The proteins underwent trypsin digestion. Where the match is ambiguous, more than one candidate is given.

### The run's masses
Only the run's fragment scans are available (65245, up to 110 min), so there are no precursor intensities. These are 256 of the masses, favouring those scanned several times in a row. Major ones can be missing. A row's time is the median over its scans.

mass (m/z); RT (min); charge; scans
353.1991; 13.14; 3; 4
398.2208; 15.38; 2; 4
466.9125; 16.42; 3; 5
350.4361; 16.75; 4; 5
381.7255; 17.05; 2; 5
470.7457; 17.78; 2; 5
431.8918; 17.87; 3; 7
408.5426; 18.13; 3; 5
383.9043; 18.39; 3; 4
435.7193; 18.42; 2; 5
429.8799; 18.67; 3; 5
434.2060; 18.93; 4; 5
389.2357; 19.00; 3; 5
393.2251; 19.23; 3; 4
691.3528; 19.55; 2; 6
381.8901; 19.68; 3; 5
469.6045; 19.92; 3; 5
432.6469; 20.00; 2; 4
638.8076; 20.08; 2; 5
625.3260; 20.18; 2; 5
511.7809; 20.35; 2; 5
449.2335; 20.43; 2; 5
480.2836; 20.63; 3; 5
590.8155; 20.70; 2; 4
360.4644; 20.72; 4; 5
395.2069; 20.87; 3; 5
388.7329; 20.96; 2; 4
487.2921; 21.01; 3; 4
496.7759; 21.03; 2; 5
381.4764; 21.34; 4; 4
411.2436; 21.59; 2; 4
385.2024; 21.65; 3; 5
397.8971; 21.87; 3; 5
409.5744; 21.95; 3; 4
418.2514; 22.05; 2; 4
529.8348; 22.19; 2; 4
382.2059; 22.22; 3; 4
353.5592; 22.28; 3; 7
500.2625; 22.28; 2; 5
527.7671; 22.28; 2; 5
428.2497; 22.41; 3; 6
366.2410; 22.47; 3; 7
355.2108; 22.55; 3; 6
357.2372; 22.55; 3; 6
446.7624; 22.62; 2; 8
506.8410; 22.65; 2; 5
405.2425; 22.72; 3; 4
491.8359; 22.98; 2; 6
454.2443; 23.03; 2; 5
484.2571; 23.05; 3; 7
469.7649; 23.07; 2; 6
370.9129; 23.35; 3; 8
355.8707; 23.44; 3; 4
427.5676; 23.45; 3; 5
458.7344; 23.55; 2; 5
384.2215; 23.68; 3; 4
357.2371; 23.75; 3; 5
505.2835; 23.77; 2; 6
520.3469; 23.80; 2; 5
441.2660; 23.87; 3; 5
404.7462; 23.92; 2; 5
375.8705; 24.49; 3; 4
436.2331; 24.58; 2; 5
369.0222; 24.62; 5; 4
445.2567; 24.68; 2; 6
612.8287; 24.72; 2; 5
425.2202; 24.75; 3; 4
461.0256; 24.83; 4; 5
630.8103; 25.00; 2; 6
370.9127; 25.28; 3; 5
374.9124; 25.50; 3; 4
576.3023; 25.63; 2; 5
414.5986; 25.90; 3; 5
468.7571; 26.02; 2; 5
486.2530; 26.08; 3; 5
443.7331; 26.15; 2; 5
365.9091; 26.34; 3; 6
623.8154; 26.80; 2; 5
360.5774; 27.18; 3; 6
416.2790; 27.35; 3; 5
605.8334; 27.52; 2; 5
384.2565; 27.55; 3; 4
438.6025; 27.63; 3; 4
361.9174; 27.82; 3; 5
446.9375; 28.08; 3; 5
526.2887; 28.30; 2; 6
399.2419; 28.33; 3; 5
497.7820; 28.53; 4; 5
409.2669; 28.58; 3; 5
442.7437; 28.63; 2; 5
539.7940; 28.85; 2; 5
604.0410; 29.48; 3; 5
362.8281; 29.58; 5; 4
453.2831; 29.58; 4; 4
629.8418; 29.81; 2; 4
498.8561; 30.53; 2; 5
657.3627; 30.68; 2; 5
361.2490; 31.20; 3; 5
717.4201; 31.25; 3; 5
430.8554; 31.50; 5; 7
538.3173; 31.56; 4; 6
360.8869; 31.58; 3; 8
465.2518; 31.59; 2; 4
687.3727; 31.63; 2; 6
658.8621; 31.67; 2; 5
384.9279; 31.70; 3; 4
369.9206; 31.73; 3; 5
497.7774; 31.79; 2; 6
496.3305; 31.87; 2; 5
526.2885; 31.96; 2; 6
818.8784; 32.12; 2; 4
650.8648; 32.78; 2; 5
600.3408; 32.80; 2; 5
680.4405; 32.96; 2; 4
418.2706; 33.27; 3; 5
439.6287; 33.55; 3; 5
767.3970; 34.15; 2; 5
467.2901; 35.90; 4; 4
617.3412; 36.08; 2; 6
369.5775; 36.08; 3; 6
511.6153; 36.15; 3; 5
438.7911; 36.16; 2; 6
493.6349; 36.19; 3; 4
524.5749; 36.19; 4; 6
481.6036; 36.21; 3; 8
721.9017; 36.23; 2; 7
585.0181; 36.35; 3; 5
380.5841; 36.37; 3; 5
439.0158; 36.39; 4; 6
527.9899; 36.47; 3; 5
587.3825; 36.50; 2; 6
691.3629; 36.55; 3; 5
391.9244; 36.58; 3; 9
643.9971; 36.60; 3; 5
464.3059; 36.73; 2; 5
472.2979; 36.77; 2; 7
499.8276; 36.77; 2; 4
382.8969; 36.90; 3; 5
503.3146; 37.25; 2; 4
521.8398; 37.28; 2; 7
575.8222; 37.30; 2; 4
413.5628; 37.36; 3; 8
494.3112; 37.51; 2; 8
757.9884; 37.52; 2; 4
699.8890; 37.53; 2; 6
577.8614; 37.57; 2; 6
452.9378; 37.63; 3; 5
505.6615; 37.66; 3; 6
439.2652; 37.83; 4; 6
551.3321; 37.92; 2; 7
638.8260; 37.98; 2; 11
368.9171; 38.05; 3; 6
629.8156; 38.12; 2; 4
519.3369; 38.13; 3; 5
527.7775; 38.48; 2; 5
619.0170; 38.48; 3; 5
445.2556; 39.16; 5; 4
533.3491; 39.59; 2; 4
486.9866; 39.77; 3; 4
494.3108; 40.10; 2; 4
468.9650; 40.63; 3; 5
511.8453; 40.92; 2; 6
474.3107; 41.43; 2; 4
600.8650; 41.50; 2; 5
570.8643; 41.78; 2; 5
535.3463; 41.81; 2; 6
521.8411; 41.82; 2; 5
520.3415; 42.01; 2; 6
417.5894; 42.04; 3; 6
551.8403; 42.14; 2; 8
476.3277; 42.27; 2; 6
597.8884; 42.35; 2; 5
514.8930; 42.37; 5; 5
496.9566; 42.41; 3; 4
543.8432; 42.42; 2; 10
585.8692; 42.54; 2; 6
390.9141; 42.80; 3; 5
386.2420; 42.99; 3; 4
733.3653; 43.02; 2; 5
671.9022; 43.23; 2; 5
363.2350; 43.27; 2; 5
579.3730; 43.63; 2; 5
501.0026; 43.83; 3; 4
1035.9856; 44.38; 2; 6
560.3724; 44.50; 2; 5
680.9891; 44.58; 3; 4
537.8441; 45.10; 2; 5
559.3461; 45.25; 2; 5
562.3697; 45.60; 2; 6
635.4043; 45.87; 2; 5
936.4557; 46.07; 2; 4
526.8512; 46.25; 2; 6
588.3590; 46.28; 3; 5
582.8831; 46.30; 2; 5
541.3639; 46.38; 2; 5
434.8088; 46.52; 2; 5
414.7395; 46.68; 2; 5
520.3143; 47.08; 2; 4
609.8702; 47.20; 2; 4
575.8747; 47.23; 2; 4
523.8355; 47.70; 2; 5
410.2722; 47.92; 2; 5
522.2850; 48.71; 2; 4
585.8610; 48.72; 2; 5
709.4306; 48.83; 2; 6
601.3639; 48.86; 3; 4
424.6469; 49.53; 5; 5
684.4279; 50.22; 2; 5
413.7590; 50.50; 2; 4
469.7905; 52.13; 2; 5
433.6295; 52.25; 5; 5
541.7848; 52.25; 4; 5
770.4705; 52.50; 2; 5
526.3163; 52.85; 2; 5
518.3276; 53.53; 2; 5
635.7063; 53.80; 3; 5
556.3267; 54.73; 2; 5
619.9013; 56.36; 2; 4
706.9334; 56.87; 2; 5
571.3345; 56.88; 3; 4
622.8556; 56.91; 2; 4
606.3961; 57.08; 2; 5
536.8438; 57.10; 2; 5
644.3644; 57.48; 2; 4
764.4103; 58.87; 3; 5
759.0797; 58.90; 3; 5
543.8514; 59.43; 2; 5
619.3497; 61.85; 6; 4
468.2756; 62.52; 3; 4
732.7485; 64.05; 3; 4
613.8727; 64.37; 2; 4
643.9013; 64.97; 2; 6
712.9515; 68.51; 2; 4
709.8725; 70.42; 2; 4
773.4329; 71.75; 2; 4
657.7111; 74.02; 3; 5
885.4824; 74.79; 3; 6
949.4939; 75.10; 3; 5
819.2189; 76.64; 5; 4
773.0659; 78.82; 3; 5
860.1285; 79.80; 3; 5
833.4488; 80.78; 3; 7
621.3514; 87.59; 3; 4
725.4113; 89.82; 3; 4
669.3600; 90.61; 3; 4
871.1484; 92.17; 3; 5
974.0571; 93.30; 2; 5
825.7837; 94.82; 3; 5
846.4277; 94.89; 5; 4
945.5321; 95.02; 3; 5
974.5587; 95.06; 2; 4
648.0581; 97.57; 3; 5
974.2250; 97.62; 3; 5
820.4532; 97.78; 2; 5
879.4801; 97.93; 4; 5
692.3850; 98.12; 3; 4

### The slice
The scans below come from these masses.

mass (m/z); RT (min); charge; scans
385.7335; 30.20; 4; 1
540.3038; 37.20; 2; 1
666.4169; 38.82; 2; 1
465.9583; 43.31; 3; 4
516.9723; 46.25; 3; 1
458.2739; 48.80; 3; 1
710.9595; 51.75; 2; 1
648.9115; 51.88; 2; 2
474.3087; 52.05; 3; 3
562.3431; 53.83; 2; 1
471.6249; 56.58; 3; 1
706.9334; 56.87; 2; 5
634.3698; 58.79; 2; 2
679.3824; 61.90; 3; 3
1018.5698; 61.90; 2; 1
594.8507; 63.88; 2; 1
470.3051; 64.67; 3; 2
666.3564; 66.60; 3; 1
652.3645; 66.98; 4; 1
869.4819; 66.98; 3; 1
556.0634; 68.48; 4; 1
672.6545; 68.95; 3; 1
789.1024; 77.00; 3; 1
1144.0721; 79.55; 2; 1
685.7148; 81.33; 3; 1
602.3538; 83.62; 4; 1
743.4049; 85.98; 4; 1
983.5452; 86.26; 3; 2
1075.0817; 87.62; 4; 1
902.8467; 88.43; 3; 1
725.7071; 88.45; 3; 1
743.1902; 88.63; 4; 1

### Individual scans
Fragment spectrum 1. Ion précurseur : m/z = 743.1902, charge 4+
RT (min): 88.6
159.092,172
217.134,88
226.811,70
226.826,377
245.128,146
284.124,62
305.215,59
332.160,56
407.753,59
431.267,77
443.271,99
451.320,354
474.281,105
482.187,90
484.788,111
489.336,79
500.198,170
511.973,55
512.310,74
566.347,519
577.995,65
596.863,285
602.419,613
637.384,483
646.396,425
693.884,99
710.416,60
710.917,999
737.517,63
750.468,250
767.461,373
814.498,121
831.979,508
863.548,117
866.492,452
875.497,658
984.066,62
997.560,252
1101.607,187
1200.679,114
Possible identities:
#1 (+304.21)-K(+304.21)PETGAVELESPFILLADK(+304.21) | very high
Fragment ions: 710.917 [b8++], 875.497 [b11++], 566.347 [y2+], 831.979 [b10++], 637.384 [y3+], 866.492 [b11-H2O++], 646.396 [b7++], 767.461 [b9++], 451.320 [y1+], 596.863 [b6++], 997.560 [b13++], 750.468 [y4+], 245.128 [internal PF], 863.548 [y5+], 217.134 [internal PF-CO], 737.517 [b1+], 305.215 [intact tag], 332.160 [internal SPF]

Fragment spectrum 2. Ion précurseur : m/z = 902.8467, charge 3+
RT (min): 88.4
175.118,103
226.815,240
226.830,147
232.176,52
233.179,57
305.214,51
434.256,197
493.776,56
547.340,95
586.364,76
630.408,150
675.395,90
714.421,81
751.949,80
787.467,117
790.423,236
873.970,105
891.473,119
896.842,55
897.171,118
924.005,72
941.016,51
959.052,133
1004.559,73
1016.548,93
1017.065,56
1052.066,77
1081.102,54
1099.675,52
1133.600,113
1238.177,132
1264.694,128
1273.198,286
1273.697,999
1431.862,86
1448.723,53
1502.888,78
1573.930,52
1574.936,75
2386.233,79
Possible identities:
#1 (+304.21)-ELQDTLEAAGDK(+304.21)LQANLLR | very high
Fragment ions: 790.423 [b4+], 434.256 [b1+], 630.408 [y8++], 959.052 [y15++], 891.473 [b5+], 897.171 [p-NH3+++], 787.467 [y12++], 1133.600 [b7+], 175.118 [y1+], 547.340 [b2+], 675.395 [b3+], 1431.862 [y10+], 714.421 [y6+], 751.949 [y11++], 1502.888 [y11+], 1052.066 [b14-H2O++], 586.364 [y5+], 1574.936 [y12+ iso1], 1004.559 [b6+], 896.842 [p-H2O+++], 1573.930 [y12+], 305.214 [intact tag]

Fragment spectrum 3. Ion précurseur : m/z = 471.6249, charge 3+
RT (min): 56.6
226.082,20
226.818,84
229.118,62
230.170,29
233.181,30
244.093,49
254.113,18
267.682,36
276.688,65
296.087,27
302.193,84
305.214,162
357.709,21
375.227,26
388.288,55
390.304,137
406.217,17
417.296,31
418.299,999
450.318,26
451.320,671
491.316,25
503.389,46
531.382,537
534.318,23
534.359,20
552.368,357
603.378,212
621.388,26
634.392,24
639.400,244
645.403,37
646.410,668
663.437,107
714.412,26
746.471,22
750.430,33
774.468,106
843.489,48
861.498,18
Possible identities:
#1 (+304.21)-LLDQSTK(+304.21) | very high
Fragment ions: 418.299 [b1+], 451.320 [y1+], 646.410 [b3+], 531.382 [b2+], 552.368 [y2+], 639.400 [y3+], 305.214 [intact tag], 390.304 [a1+], 774.468 [b4+], 276.688 [y2++], 229.118 [internal LD], 244.093 [internal DQ], 843.489 [b5-H2O+], 503.389 [a2+], 267.682 [y2-H2O++], 750.430 [y4-NH3+], 375.227 [y4-H2O++], 621.388 [y3-H2O+], 746.471 [a4+], 534.359 [y2-H2O+], 861.498 [b5+]

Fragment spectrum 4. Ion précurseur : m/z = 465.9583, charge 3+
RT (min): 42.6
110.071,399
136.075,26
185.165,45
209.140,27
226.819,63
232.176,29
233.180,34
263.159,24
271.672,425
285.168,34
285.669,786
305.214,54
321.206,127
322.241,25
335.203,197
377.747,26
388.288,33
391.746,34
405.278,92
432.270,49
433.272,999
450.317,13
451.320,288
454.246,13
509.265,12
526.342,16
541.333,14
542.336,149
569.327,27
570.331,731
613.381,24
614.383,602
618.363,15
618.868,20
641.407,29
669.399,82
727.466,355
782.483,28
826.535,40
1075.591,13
Possible identities:
#1 SANIALVLYK(+304.21) | very low
Fragment ions: 614.383 [y2+], 727.466 [y3+], 451.320 [y1+], 669.399 [b7+], 305.214 [intact tag], 826.535 [y4+], 782.483 [b8+], 136.075 [Imm-Y]

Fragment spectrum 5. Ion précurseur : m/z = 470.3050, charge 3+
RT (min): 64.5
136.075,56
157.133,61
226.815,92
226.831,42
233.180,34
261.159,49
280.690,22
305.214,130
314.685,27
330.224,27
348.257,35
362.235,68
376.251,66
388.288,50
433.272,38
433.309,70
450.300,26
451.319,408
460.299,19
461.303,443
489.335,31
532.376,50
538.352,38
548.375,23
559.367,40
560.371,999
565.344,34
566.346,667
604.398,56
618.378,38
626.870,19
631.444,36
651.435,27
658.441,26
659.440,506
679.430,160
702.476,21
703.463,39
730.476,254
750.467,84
Possible identities:
#1 (+304.21)-GVVVAIDK(+304.21) | very high
Fragment ions: 560.371 [b3+], 566.346 [y2+], 659.440 [b4+], 461.303 [b2+], 451.319 [y1+], 730.476 [b5+], 679.430 [y3+], 305.214 [intact tag], 750.467 [y4+], 433.309 [a2+], 362.235 [b1+], 532.376 [a3+], 631.444 [a4+]

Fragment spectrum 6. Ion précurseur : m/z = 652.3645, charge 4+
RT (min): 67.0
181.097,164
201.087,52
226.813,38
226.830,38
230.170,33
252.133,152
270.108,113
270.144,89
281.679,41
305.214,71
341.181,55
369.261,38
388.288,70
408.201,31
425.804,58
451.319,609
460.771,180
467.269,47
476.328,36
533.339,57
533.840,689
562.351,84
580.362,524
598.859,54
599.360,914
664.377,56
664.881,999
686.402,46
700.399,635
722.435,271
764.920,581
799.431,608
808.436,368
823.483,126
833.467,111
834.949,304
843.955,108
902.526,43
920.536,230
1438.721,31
Possible identities:
#1 (+304.21)-K(+304.21)ITDMMAESAPTAAEK(+304.21) | very high
Fragment ions: 664.881 [b6++], 599.360 [b5++], 533.840 [b4++], 700.399 [b7++], 451.319 [y1+], 799.431 [b9-H2O++], 764.920 [b8++], 580.362 [y2+], 808.436 [b9++], 834.949 [b10-H2O++], 722.435 [y4+], 920.536 [y6+], 460.771 [y6++], 252.133 [internal APT-H2O], 823.483 [y5+], 843.955 [b10++], 270.144 [internal APT], 562.351 [y2-H2O+], 305.214 [intact tag], 425.804 [b2++], 341.181 [internal APTA], 201.087 [internal AE], 902.526 [y6-H2O+], 281.679 [y2-H2O++], 369.261 [b1++], 476.328 [b3++]

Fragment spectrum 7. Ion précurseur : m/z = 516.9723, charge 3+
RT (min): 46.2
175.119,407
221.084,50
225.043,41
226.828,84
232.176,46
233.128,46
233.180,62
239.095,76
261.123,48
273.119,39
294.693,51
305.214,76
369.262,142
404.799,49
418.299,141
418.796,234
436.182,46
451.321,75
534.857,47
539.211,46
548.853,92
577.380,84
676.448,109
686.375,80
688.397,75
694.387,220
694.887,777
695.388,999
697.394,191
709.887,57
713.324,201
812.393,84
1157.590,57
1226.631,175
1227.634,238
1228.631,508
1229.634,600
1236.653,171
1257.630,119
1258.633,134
Possible identities:
#1 (+304.21)-K(+304.21)VPYYDR | very high
Fragment ions: 175.119 [y1+], 418.796 [b2++], 713.324 [y5+], 369.262 [b1++], 548.853 [b4++], 812.393 [y6+], 305.214 [intact tag], 436.182 [y3-NH3+], 273.119 [y2-NH3+]

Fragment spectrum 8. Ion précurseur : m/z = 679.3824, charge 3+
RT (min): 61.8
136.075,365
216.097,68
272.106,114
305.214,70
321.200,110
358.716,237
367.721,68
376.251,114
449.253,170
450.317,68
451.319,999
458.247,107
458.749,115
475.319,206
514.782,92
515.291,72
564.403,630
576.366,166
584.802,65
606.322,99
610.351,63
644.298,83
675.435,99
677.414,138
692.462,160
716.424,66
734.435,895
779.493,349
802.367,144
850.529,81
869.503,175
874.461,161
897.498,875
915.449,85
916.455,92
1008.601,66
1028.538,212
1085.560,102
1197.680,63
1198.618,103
Possible identities:
#1 (+304.21)-AVTTGYMGTASQIK(+304.21) | very high
Fragment ions: 451.319 [y1+], 734.435 [b5+], 897.498 [b6+], 564.403 [y2+], 136.075 [Imm-Y], 779.493 [y4+], 1028.538 [b7+], 475.319 [b2+], 869.503 [a6+], 576.366 [b3+], 692.462 [y3+], 677.414 [b4+], 376.251 [b1+], 1085.560 [b8+], 675.435 [y3-NH3+], 850.529 [y5+], 305.214 [intact tag], 216.097 [internal SQ], 716.424 [b5-H2O+], 1008.601 [y7+]

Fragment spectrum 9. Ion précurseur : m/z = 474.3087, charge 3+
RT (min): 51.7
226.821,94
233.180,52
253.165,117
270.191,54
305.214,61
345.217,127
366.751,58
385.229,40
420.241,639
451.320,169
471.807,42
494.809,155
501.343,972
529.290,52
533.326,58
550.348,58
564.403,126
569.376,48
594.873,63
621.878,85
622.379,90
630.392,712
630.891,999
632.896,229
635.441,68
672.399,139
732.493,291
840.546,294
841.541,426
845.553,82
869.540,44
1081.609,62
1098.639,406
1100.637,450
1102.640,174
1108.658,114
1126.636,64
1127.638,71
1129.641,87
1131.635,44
Possible identities:
#1 (+304.21)-DLRPALK(+304.21) | very high
Fragment ions: 501.343 [y6++], 420.241 [b1+], 732.493 [y4+], 451.320 [y1+], 672.399 [b3-NH3+], 345.217 [b3++], 564.403 [y2+], 635.441 [y3+], 305.214 [intact tag], 533.326 [b2+], 366.751 [y4++], 385.229 [b4-NH3++]

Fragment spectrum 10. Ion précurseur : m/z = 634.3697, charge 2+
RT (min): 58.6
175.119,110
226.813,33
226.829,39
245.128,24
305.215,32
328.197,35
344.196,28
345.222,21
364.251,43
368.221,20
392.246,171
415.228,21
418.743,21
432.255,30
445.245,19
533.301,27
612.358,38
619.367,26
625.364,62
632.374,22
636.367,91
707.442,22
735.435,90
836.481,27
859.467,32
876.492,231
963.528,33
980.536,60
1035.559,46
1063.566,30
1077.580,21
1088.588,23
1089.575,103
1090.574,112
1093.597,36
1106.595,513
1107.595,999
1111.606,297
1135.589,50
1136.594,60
Possible identities:
#1 (+304.21)-SPFVTSGIR | very high
Fragment ions: 876.492 [y8+], 392.246 [b1+], 175.119 [y1+], 636.367 [b3+], 735.435 [b4+], 625.364 [p-H2O++], 980.536 [b7+], 364.251 [a1+], 328.197 [y3-NH3+], 305.215 [intact tag], 859.467 [y8-NH3+], 432.255 [y4+], 344.196 [internal PFV], 836.481 [b5+], 533.301 [y5+], 632.374 [y6+], 707.442 [a4+], 415.228 [y4-NH3+], 345.222 [y3+], 445.245 [internal PFVT]

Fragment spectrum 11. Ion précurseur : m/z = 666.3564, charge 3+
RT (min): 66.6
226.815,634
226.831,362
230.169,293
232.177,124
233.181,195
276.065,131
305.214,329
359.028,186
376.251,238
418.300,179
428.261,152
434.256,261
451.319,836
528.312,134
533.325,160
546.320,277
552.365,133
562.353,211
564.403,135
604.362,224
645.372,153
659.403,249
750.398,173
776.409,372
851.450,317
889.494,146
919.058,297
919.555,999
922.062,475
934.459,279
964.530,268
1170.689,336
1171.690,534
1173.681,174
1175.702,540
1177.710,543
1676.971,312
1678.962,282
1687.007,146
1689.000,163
Possible identities:
#1 (+304.21)-GPSIC(+57.02)DVLTGGAHGVPR | high
Fragment ions: 305.214 [intact tag], 851.450 [y9+], 934.459 [b6+], 546.320 [b3+], 964.530 [y10+], 659.403 [b4+], 750.398 [y8+], 428.261 [y4+], 528.312 [b3-H2O+]

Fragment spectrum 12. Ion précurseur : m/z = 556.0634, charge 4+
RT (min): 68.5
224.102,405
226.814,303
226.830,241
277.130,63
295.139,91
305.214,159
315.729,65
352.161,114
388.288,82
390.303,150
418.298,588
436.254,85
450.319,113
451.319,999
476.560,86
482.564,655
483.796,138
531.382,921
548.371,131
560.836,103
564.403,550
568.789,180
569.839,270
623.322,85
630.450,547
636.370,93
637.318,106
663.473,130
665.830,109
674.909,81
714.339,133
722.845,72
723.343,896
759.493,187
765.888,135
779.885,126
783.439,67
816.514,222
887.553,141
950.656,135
Possible identities:
#1 (+304.21)-MVTFHTN(+0.98)HGDIVIK(+304.21) | high
Fragment ions: 451.319 [y1+], 723.343 [b10++], 482.564 [b10+++], 564.403 [y2+], 568.789 [b7++], 305.214 [intact tag], 714.339 [b10-H2O++], 663.473 [y3+], 779.885 [b11++], 665.830 [b9++], 637.318 [b8++], 636.370 [b3+], 436.254 [b1+], 783.439 [b4+]

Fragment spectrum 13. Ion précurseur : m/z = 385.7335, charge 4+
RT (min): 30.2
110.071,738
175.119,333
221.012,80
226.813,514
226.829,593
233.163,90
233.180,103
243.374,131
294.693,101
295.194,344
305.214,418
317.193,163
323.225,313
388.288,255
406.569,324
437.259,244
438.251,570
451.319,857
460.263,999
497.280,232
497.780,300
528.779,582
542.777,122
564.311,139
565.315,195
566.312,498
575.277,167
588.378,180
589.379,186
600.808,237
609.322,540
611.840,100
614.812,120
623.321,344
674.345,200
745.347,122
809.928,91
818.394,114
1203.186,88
Possible identities: no confident match

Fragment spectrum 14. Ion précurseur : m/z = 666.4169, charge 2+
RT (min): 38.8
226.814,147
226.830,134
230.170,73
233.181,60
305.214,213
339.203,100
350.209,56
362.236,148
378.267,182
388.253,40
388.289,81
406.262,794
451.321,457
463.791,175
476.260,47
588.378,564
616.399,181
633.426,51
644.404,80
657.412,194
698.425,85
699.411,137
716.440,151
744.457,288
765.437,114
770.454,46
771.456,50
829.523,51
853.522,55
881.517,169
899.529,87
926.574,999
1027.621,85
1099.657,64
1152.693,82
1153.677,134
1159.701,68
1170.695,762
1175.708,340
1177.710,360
Possible identities: no peptide assigned

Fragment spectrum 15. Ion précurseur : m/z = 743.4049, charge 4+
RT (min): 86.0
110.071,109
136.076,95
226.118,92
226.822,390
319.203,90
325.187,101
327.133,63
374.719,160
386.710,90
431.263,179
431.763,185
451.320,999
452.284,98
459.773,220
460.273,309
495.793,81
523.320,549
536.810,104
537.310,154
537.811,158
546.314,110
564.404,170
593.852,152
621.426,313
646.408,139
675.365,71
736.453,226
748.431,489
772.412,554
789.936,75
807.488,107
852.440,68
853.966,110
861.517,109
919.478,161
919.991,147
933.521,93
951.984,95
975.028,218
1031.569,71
Possible identities:
#1 (+304.21)-LIDETGVTPVINQIELHPLMQQR with a sodium ion in place of a proton (+21.982 Da); the site is not settled | low
Fragment ions: 772.412 [y6+], 646.408 [b3+], 110.071 [Imm-H], 933.521 [b6+], 386.710 [y6++], 675.365 [y5+]

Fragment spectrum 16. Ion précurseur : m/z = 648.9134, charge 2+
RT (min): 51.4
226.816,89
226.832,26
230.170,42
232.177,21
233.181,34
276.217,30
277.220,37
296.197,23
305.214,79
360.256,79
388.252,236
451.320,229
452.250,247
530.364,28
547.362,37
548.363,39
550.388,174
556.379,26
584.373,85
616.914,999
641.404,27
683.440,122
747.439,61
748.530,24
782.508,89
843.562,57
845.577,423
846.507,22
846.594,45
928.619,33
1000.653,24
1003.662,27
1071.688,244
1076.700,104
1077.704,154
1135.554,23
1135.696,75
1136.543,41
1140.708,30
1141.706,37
Possible identities: no confident match

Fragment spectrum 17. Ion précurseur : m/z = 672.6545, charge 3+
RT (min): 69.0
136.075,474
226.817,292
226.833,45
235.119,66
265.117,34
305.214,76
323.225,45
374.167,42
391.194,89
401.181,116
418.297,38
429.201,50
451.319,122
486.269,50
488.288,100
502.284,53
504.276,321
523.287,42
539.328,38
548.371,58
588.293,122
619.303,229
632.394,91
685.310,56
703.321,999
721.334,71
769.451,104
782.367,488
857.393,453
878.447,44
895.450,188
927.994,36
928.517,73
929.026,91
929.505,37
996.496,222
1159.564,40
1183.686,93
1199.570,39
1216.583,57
Possible identities:
#1 (+304.21)-D(-18.01)GEDPGYTLYDLSER | low
#2 (+304.21)-DGE(-18.01)DPGYTLYDLSER | very low
Positional isomers that this scan does not fully resolve.
Fragment ions for the leading candidate: 703.321 [b4+], 782.367 [y6+], 136.075 [Imm-Y], 857.393 [b6+], 504.276 [y4+], 619.303 [y5+], 996.496 [y8+], 895.450 [y7+], 588.293 [b3+], 391.194 [y3+], 305.214 [intact tag], 1216.583 [y10+], 685.310 [b4-H2O+], 486.269 [y4-H2O+], 374.167 [y3-NH3+], 1159.564 [y9+], 265.117 [internal YT]

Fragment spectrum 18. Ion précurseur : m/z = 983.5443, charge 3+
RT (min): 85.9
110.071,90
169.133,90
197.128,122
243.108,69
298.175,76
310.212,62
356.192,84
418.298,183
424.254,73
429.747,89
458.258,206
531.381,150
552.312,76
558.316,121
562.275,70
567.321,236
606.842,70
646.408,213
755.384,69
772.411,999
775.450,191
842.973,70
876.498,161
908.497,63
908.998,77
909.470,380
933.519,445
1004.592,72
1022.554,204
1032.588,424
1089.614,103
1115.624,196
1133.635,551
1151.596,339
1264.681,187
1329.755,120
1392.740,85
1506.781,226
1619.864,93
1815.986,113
Possible identities:
#1 (+304.21)-LIDETGVTPVINQIELHPLMQQR | very high
Fragment ions: 772.411 [y6+], 1133.635 [b8+], 933.519 [b6+], 1032.588 [b7+], 909.470 [y7+], 1151.596 [y9+], 1506.781 [y12+], 646.408 [b3+], 1022.554 [y8+], 1115.624 [b8-H2O+], 775.450 [b4+], 1264.681 [y10+], 418.298 [b1+], 876.498 [b5+], 531.381 [b2+], 197.128 [internal PV], 1329.755 [b10+], 1815.986 [y15+], 1619.864 [y13+], 169.133 [internal PV-CO], 110.071 [Imm-H], 1392.740 [y11+], 356.192 [internal INQ], 908.998 [y15++ iso1], 552.312 [internal PVINQ], 298.175 [internal VTP], 424.254 [internal PVIN], 1004.592 [a7+], 562.275 [y4+], 243.108 [internal NQ], 755.384 [y6-NH3+], 908.497 [y15++], 310.212 [internal PVI]

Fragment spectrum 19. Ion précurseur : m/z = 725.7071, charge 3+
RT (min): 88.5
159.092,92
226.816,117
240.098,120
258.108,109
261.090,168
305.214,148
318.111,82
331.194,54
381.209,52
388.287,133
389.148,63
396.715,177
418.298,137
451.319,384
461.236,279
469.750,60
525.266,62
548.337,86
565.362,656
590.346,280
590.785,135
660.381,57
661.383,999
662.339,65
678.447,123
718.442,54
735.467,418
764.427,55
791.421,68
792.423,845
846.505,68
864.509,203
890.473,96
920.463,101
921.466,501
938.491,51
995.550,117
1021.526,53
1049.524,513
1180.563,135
Possible identities:
#1 (+304.21)-IGDAMEQMMEGLNK(+304.21) | very high
Fragment ions: 661.383 [b4+], 792.423 [b5+], 565.362 [y2+], 1049.524 [b7+], 921.466 [b6+], 735.467 [y4+], 451.319 [y1+], 590.346 [b3+], 864.509 [y5+], 261.090 [internal ME], 305.214 [intact tag], 418.298 [b1+], 1180.563 [b8+], 678.447 [y3+], 240.098 [internal EQ-H2O], 995.550 [y6+], 258.108 [internal EQ], 548.337 [y2-NH3+], 318.111 [internal DAM], 846.505 [y5-H2O+], 389.148 [internal MEQ], 764.427 [a5+], 718.442 [y4-NH3+], 1021.526 [a7+]

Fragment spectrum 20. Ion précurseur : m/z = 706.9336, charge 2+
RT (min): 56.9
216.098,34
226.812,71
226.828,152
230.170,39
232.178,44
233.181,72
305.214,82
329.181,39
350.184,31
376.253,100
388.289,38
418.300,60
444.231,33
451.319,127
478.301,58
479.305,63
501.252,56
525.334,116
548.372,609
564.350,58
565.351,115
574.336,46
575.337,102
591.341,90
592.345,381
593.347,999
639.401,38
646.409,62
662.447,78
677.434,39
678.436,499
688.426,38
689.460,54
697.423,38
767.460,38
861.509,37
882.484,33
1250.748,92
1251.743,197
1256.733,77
Same neutral mass as scan 3, in a different charge state and at about the same time. The peaks in common include scan 3's b1+, b3+, b5+, y1+ and y3+.
Possible identities:
#1 (+304.21)-LLDQSTK(+304.21) | high
Fragment ions: 451.319 [y1+], 305.214 [intact tag], 646.409 [b3+], 418.300 [b1+], 639.401 [y3+], 767.460 [y4+], 861.509 [b5+], 882.484 [y5+]

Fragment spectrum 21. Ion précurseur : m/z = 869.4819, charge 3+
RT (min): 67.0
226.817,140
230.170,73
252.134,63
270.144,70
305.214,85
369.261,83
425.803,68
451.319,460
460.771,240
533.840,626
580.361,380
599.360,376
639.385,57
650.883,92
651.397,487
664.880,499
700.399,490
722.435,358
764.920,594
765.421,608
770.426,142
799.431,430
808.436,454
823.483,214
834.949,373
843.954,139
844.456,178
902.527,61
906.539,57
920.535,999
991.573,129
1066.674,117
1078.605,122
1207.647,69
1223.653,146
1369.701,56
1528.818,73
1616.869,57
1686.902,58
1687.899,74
The same neutral mass as scan 6, at another charge and at about the same time. Shared peaks include that scan's b9++, b10++, y1+, y2+, y4+, y5+, y6+ and y6++.
Possible identities:
#1 (+304.21)-K(+304.21)ITDMMAESAPTAAEK(+304.21) | very high
Fragment ions: 920.535 [y6+], 533.840 [b4++], 765.421 [b8++ iso1], 764.920 [b8++], 664.880 [b6++], 700.399 [b7++], 651.397 [y3+], 451.319 [y1+], 808.436 [b9++], 799.431 [b9-H2O++], 580.361 [y2+], 599.360 [b5++], 834.949 [b10-H2O++], 722.435 [y4+], 460.771 [y6++], 823.483 [y5+], 844.456 [b10++ iso1], 843.954 [b10++], 991.573 [y7+], 1078.605 [y8+], 1066.674 [b4+], 305.214 [intact tag], 369.261 [b1++], 1687.899 [b10+ iso1], 270.144 [internal APT], 1207.647 [y9+], 425.803 [b2++], 252.134 [internal APT-H2O], 902.527 [y6-H2O+], 1686.902 [b10+]

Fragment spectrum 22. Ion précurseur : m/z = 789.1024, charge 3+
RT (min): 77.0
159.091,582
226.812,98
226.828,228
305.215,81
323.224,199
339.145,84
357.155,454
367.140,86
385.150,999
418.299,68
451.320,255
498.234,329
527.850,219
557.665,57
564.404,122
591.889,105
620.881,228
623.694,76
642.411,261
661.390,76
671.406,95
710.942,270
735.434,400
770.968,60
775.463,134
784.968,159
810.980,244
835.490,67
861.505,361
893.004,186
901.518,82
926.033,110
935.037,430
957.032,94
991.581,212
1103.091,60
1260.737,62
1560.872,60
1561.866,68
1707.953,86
Possible identities:
#1 (+304.21)-LGFK(+304.21)GETQVTDQLTGY | very high
Fragment ions: 735.434 [b8++], 620.881 [b6++], 527.850 [b4++], 893.004 [b11++], 784.968 [b9++], 671.406 [b7++], 957.032 [b12++], 305.215 [intact tag], 418.299 [b1+], 835.490 [b10++]

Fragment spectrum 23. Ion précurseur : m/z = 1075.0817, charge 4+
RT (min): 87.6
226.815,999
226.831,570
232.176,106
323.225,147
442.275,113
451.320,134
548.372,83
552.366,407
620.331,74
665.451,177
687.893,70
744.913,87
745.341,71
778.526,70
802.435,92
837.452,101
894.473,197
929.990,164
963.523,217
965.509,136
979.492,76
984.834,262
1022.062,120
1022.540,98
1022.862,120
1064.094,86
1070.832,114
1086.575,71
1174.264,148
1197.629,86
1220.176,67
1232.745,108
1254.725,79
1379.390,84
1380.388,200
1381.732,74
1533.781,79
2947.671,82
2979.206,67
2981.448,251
Possible identities: unknown

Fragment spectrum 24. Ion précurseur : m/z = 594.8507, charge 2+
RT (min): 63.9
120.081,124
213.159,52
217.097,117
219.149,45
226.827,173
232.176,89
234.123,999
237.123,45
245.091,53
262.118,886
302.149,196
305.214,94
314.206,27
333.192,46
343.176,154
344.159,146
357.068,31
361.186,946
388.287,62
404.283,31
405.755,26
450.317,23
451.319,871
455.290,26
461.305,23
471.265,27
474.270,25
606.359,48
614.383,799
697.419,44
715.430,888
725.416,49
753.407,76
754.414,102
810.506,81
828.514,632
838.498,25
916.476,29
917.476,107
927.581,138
Possible identities:
#1 NFVLTYK(+304.21) | very high
Fragment ions: 234.123 [a2+], 361.186 [b3+], 715.430 [y3+], 262.118 [b2+], 451.319 [y1+], 614.383 [y2+], 828.514 [y4+], 343.176 [b3-H2O+], 344.159 [b3-NH3+], 927.581 [y5+], 120.081 [Imm-F], 305.214 [intact tag], 810.506 [y4-H2O+], 245.091 [b2-NH3+], 213.159 [internal VL], 333.192 [a3+], 697.419 [y3-H2O+], 314.206 [internal VLT], 405.755 [y4-H2O++], 455.290 [y5-H2O++], 474.270 [b4+]

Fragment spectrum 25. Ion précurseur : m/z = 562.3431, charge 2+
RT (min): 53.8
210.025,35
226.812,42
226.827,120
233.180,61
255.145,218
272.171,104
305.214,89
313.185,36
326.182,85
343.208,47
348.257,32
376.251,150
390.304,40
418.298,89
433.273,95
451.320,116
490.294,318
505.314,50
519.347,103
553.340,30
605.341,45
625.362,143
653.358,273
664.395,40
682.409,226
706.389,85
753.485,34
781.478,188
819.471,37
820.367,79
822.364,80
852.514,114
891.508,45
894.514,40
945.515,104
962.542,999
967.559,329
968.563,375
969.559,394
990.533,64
Possible identities:
#1 (+304.21)-LTYVAPR | very high
Fragment ions: 682.409 [b3+], 255.145 [y2-NH3+], 781.478 [b4+], 852.514 [b5+], 272.171 [y2+], 519.347 [b2+], 305.214 [intact tag], 418.298 [b1+], 326.182 [y3-NH3+], 706.389 [y6+], 343.208 [y3+], 605.341 [y5+], 390.304 [a1+], 664.395 [b3-H2O+], 753.485 [a4+], 553.340 [p-H2O++]

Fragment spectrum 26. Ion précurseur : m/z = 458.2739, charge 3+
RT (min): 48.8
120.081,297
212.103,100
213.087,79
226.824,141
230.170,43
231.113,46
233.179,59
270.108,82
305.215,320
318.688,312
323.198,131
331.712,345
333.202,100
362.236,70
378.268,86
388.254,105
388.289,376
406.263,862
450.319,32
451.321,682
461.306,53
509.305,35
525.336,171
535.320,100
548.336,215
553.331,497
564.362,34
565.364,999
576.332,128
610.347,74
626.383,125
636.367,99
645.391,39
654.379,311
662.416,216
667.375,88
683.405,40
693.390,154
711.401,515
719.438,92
Possible identities:
#1 (+304.21)-TFTGPNK(+304.21) | very high
Fragment ions: 565.364 [y2+], 406.263 [b1+], 451.321 [y1+], 711.401 [b4+], 553.331 [b2+], 331.712 [y3++], 305.215 [intact tag], 654.379 [b3+], 120.081 [Imm-F], 662.416 [y3+], 548.336 [y2-NH3+], 525.336 [a2+], 693.390 [b4-H2O+], 323.198 [y3-NH3++], 626.383 [a3+], 535.320 [b2-H2O+], 212.103 [internal PN], 636.367 [b3-H2O+], 719.438 [y4+], 378.268 [a1+], 683.405 [a4+], 645.391 [y3-NH3+]

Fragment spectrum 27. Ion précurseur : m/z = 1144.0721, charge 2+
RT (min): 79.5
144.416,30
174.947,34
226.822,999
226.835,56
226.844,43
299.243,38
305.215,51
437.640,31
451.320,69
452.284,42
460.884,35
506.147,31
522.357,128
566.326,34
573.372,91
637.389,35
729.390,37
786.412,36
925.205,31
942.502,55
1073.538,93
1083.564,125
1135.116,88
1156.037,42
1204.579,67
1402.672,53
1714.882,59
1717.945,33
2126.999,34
Possible identities:
#1 (+304.21)-FNYGVGMMPYDADAK(+304.21) | very high
Fragment ions: 522.357 [y2+], 1083.564 [y7+], 1073.538 [b7+], 451.320 [y1+], 1204.579 [b8+], 942.502 [b6+], 1402.672 [y10+], 305.215 [intact tag], 452.284 [b1+], 729.390 [b3+], 786.412 [b4+], 637.389 [y3+], 566.326 [b2+]

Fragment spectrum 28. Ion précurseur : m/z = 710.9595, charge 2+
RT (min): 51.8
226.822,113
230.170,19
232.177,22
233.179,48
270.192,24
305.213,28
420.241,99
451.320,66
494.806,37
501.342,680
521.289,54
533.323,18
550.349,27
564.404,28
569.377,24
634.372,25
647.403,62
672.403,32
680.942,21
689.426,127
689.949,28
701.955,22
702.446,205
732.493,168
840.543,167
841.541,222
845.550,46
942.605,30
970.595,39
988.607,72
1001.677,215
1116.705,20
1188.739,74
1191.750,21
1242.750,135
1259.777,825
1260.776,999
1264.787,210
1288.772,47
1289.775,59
The same neutral mass as scan 9, at another charge and at about the same time. Recurring here: scan 9's b1+, b2+, y1+, y2+, y4+ and y6++.
Possible identities:
#1 (+304.21)-DLRPALK(+304.21) | high
Fragment ions: 501.342 [y6++], 1001.677 [y6+], 702.446 [p-NH3++], 732.493 [y4+], 689.426 [b3+], 420.241 [b1+], 451.320 [y1+], 970.595 [b6+], 672.403 [b3-NH3+], 942.605 [a6+], 564.404 [y2+], 305.213 [intact tag], 701.955 [p-H2O++], 533.323 [b2+]

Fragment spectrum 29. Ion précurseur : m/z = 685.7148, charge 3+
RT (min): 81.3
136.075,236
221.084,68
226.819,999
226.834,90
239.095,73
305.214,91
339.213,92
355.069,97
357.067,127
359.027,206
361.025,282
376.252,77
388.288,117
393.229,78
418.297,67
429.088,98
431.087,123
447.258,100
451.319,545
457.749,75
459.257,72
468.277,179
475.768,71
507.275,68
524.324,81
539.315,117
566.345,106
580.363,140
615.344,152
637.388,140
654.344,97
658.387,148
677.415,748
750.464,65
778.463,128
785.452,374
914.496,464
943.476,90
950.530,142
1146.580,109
Possible identities:
#1 (+304.21)-YFAVEYSLTPEK(+304.21) | very high
Fragment ions: 677.415 [y3+], 451.319 [y1+], 914.496 [b5+], 785.452 [b4+], 136.075 [Imm-Y], 468.277 [b1+], 615.344 [b2+], 658.387 [a3+], 580.363 [y2+], 778.463 [y4+], 1146.580 [b7-H2O+], 339.213 [y3++], 305.214 [intact tag]

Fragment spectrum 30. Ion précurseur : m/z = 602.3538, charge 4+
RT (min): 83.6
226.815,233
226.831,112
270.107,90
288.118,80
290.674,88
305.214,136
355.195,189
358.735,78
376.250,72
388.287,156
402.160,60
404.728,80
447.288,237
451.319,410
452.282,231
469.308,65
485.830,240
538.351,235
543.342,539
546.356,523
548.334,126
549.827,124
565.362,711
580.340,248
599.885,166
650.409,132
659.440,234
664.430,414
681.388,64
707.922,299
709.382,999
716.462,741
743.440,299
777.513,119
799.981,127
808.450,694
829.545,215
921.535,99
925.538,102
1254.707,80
Possible identities:
#1 (+304.21)-FQEVIADTIDK(+304.21)SK(+304.21) | very high
Fragment ions: 709.382 [b3+], 808.450 [b4+], 543.342 [y4++], 451.319 [y1+], 707.922 [y7++], 743.440 [y8++], 580.340 [b2+], 485.830 [y3++], 538.351 [y2+], 452.282 [b1+], 599.885 [y5++], 305.214 [intact tag], 650.409 [y6++], 799.981 [y9++], 548.334 [internal DK(+304.21)], 921.535 [b5+], 270.107 [internal ADT-H2O], 288.118 [internal ADT], 681.388 [a3+]

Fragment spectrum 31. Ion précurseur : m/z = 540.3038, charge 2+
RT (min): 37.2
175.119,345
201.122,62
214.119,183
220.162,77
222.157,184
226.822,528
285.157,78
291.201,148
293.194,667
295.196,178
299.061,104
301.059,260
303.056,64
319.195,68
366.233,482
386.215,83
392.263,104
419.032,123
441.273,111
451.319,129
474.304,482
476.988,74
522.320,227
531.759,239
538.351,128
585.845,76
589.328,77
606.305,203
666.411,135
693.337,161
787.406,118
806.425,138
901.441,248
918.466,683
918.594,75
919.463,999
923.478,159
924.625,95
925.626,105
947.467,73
Possible identities:
#1 (+304.21)-GEDSIVR | moderate
Fragment ions: 474.304 [y4+], 175.119 [y1+], 606.305 [b3+], 693.337 [b4+], 806.425 [b5+], 589.328 [y5+]

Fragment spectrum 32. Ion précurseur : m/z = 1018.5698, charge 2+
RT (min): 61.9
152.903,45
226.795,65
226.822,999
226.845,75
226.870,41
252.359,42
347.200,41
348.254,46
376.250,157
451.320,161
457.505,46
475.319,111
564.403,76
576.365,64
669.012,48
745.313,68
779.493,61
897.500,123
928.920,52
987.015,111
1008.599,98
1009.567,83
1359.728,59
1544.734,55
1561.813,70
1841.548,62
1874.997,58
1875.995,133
The same neutral mass as scan 8, at another charge and at about the same time. The peaks in common include that scan's b1+, b2+, b3+, b6+, y1+, y2+, y4+ and y7+.
Possible identities:
#1 (+304.21)-AVTTGYMGTASQIK(+304.21) | very high
Fragment ions: 451.320 [y1+], 376.250 [b1+], 897.500 [b6+], 475.319 [b2+], 1008.599 [y7+], 1009.567 [p-H2O++], 564.403 [y2+], 1561.813 [y12+], 576.365 [b3+], 779.493 [y4+], 1359.728 [y10+], 348.254 [a1+]

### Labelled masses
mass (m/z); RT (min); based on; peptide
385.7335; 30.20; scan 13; unknown
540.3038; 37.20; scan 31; (+304.21)-GEDSIVR (uncertain)
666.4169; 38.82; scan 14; unknown
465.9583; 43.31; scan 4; SANIALVLYK(+304.21) (only a guess)
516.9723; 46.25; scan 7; (+304.21)-K(+304.21)VPYYDR
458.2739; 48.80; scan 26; (+304.21)-TFTGPNK(+304.21)
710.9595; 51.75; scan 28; (+304.21)-DLRPALK(+304.21)
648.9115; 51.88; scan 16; unknown
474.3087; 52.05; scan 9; (+304.21)-DLRPALK(+304.21)
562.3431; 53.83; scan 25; (+304.21)-LTYVAPR
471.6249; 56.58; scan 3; (+304.21)-LLDQSTK(+304.21)
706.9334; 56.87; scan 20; (+304.21)-LLDQSTK(+304.21)
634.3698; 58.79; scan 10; (+304.21)-SPFVTSGIR
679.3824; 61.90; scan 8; (+304.21)-AVTTGYMGTASQIK(+304.21)
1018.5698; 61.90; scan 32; (+304.21)-AVTTGYMGTASQIK(+304.21)
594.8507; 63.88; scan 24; NFVLTYK(+304.21)
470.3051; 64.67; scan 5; (+304.21)-GVVVAIDK(+304.21)
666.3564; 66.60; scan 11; (+304.21)-GPSIC(+57.02)DVLTGGAHGVPR
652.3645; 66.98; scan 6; (+304.21)-K(+304.21)ITDMMAESAPTAAEK(+304.21)
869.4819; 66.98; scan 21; (+304.21)-K(+304.21)ITDMMAESAPTAAEK(+304.21)
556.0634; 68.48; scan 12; (+304.21)-MVTFHTN(+0.98)HGDIVIK(+304.21)
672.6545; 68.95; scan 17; (+304.21)-D(-18.01)GEDPGYTLYDLSER (site uncertain)
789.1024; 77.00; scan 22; (+304.21)-LGFK(+304.21)GETQVTDQLTGY
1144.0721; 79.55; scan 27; (+304.21)-FNYGVGMMPYDADAK(+304.21)
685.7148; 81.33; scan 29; (+304.21)-YFAVEYSLTPEK(+304.21)
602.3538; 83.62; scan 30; (+304.21)-FQEVIADTIDK(+304.21)SK(+304.21)
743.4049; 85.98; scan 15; (+304.21)-LIDETGVTPVINQIELHPLMQQR, carrying a sodium ion in place of a proton (+21.982 Da) at an undetermined site (only a guess)
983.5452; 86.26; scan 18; (+304.21)-LIDETGVTPVINQIELHPLMQQR
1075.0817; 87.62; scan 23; unknown
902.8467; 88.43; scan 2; (+304.21)-ELQDTLEAAGDK(+304.21)LQANLLR
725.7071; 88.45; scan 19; (+304.21)-IGDAMEQMMEGLNK(+304.21)
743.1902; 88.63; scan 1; (+304.21)-K(+304.21)PETGAVELESPFILLADK(+304.21)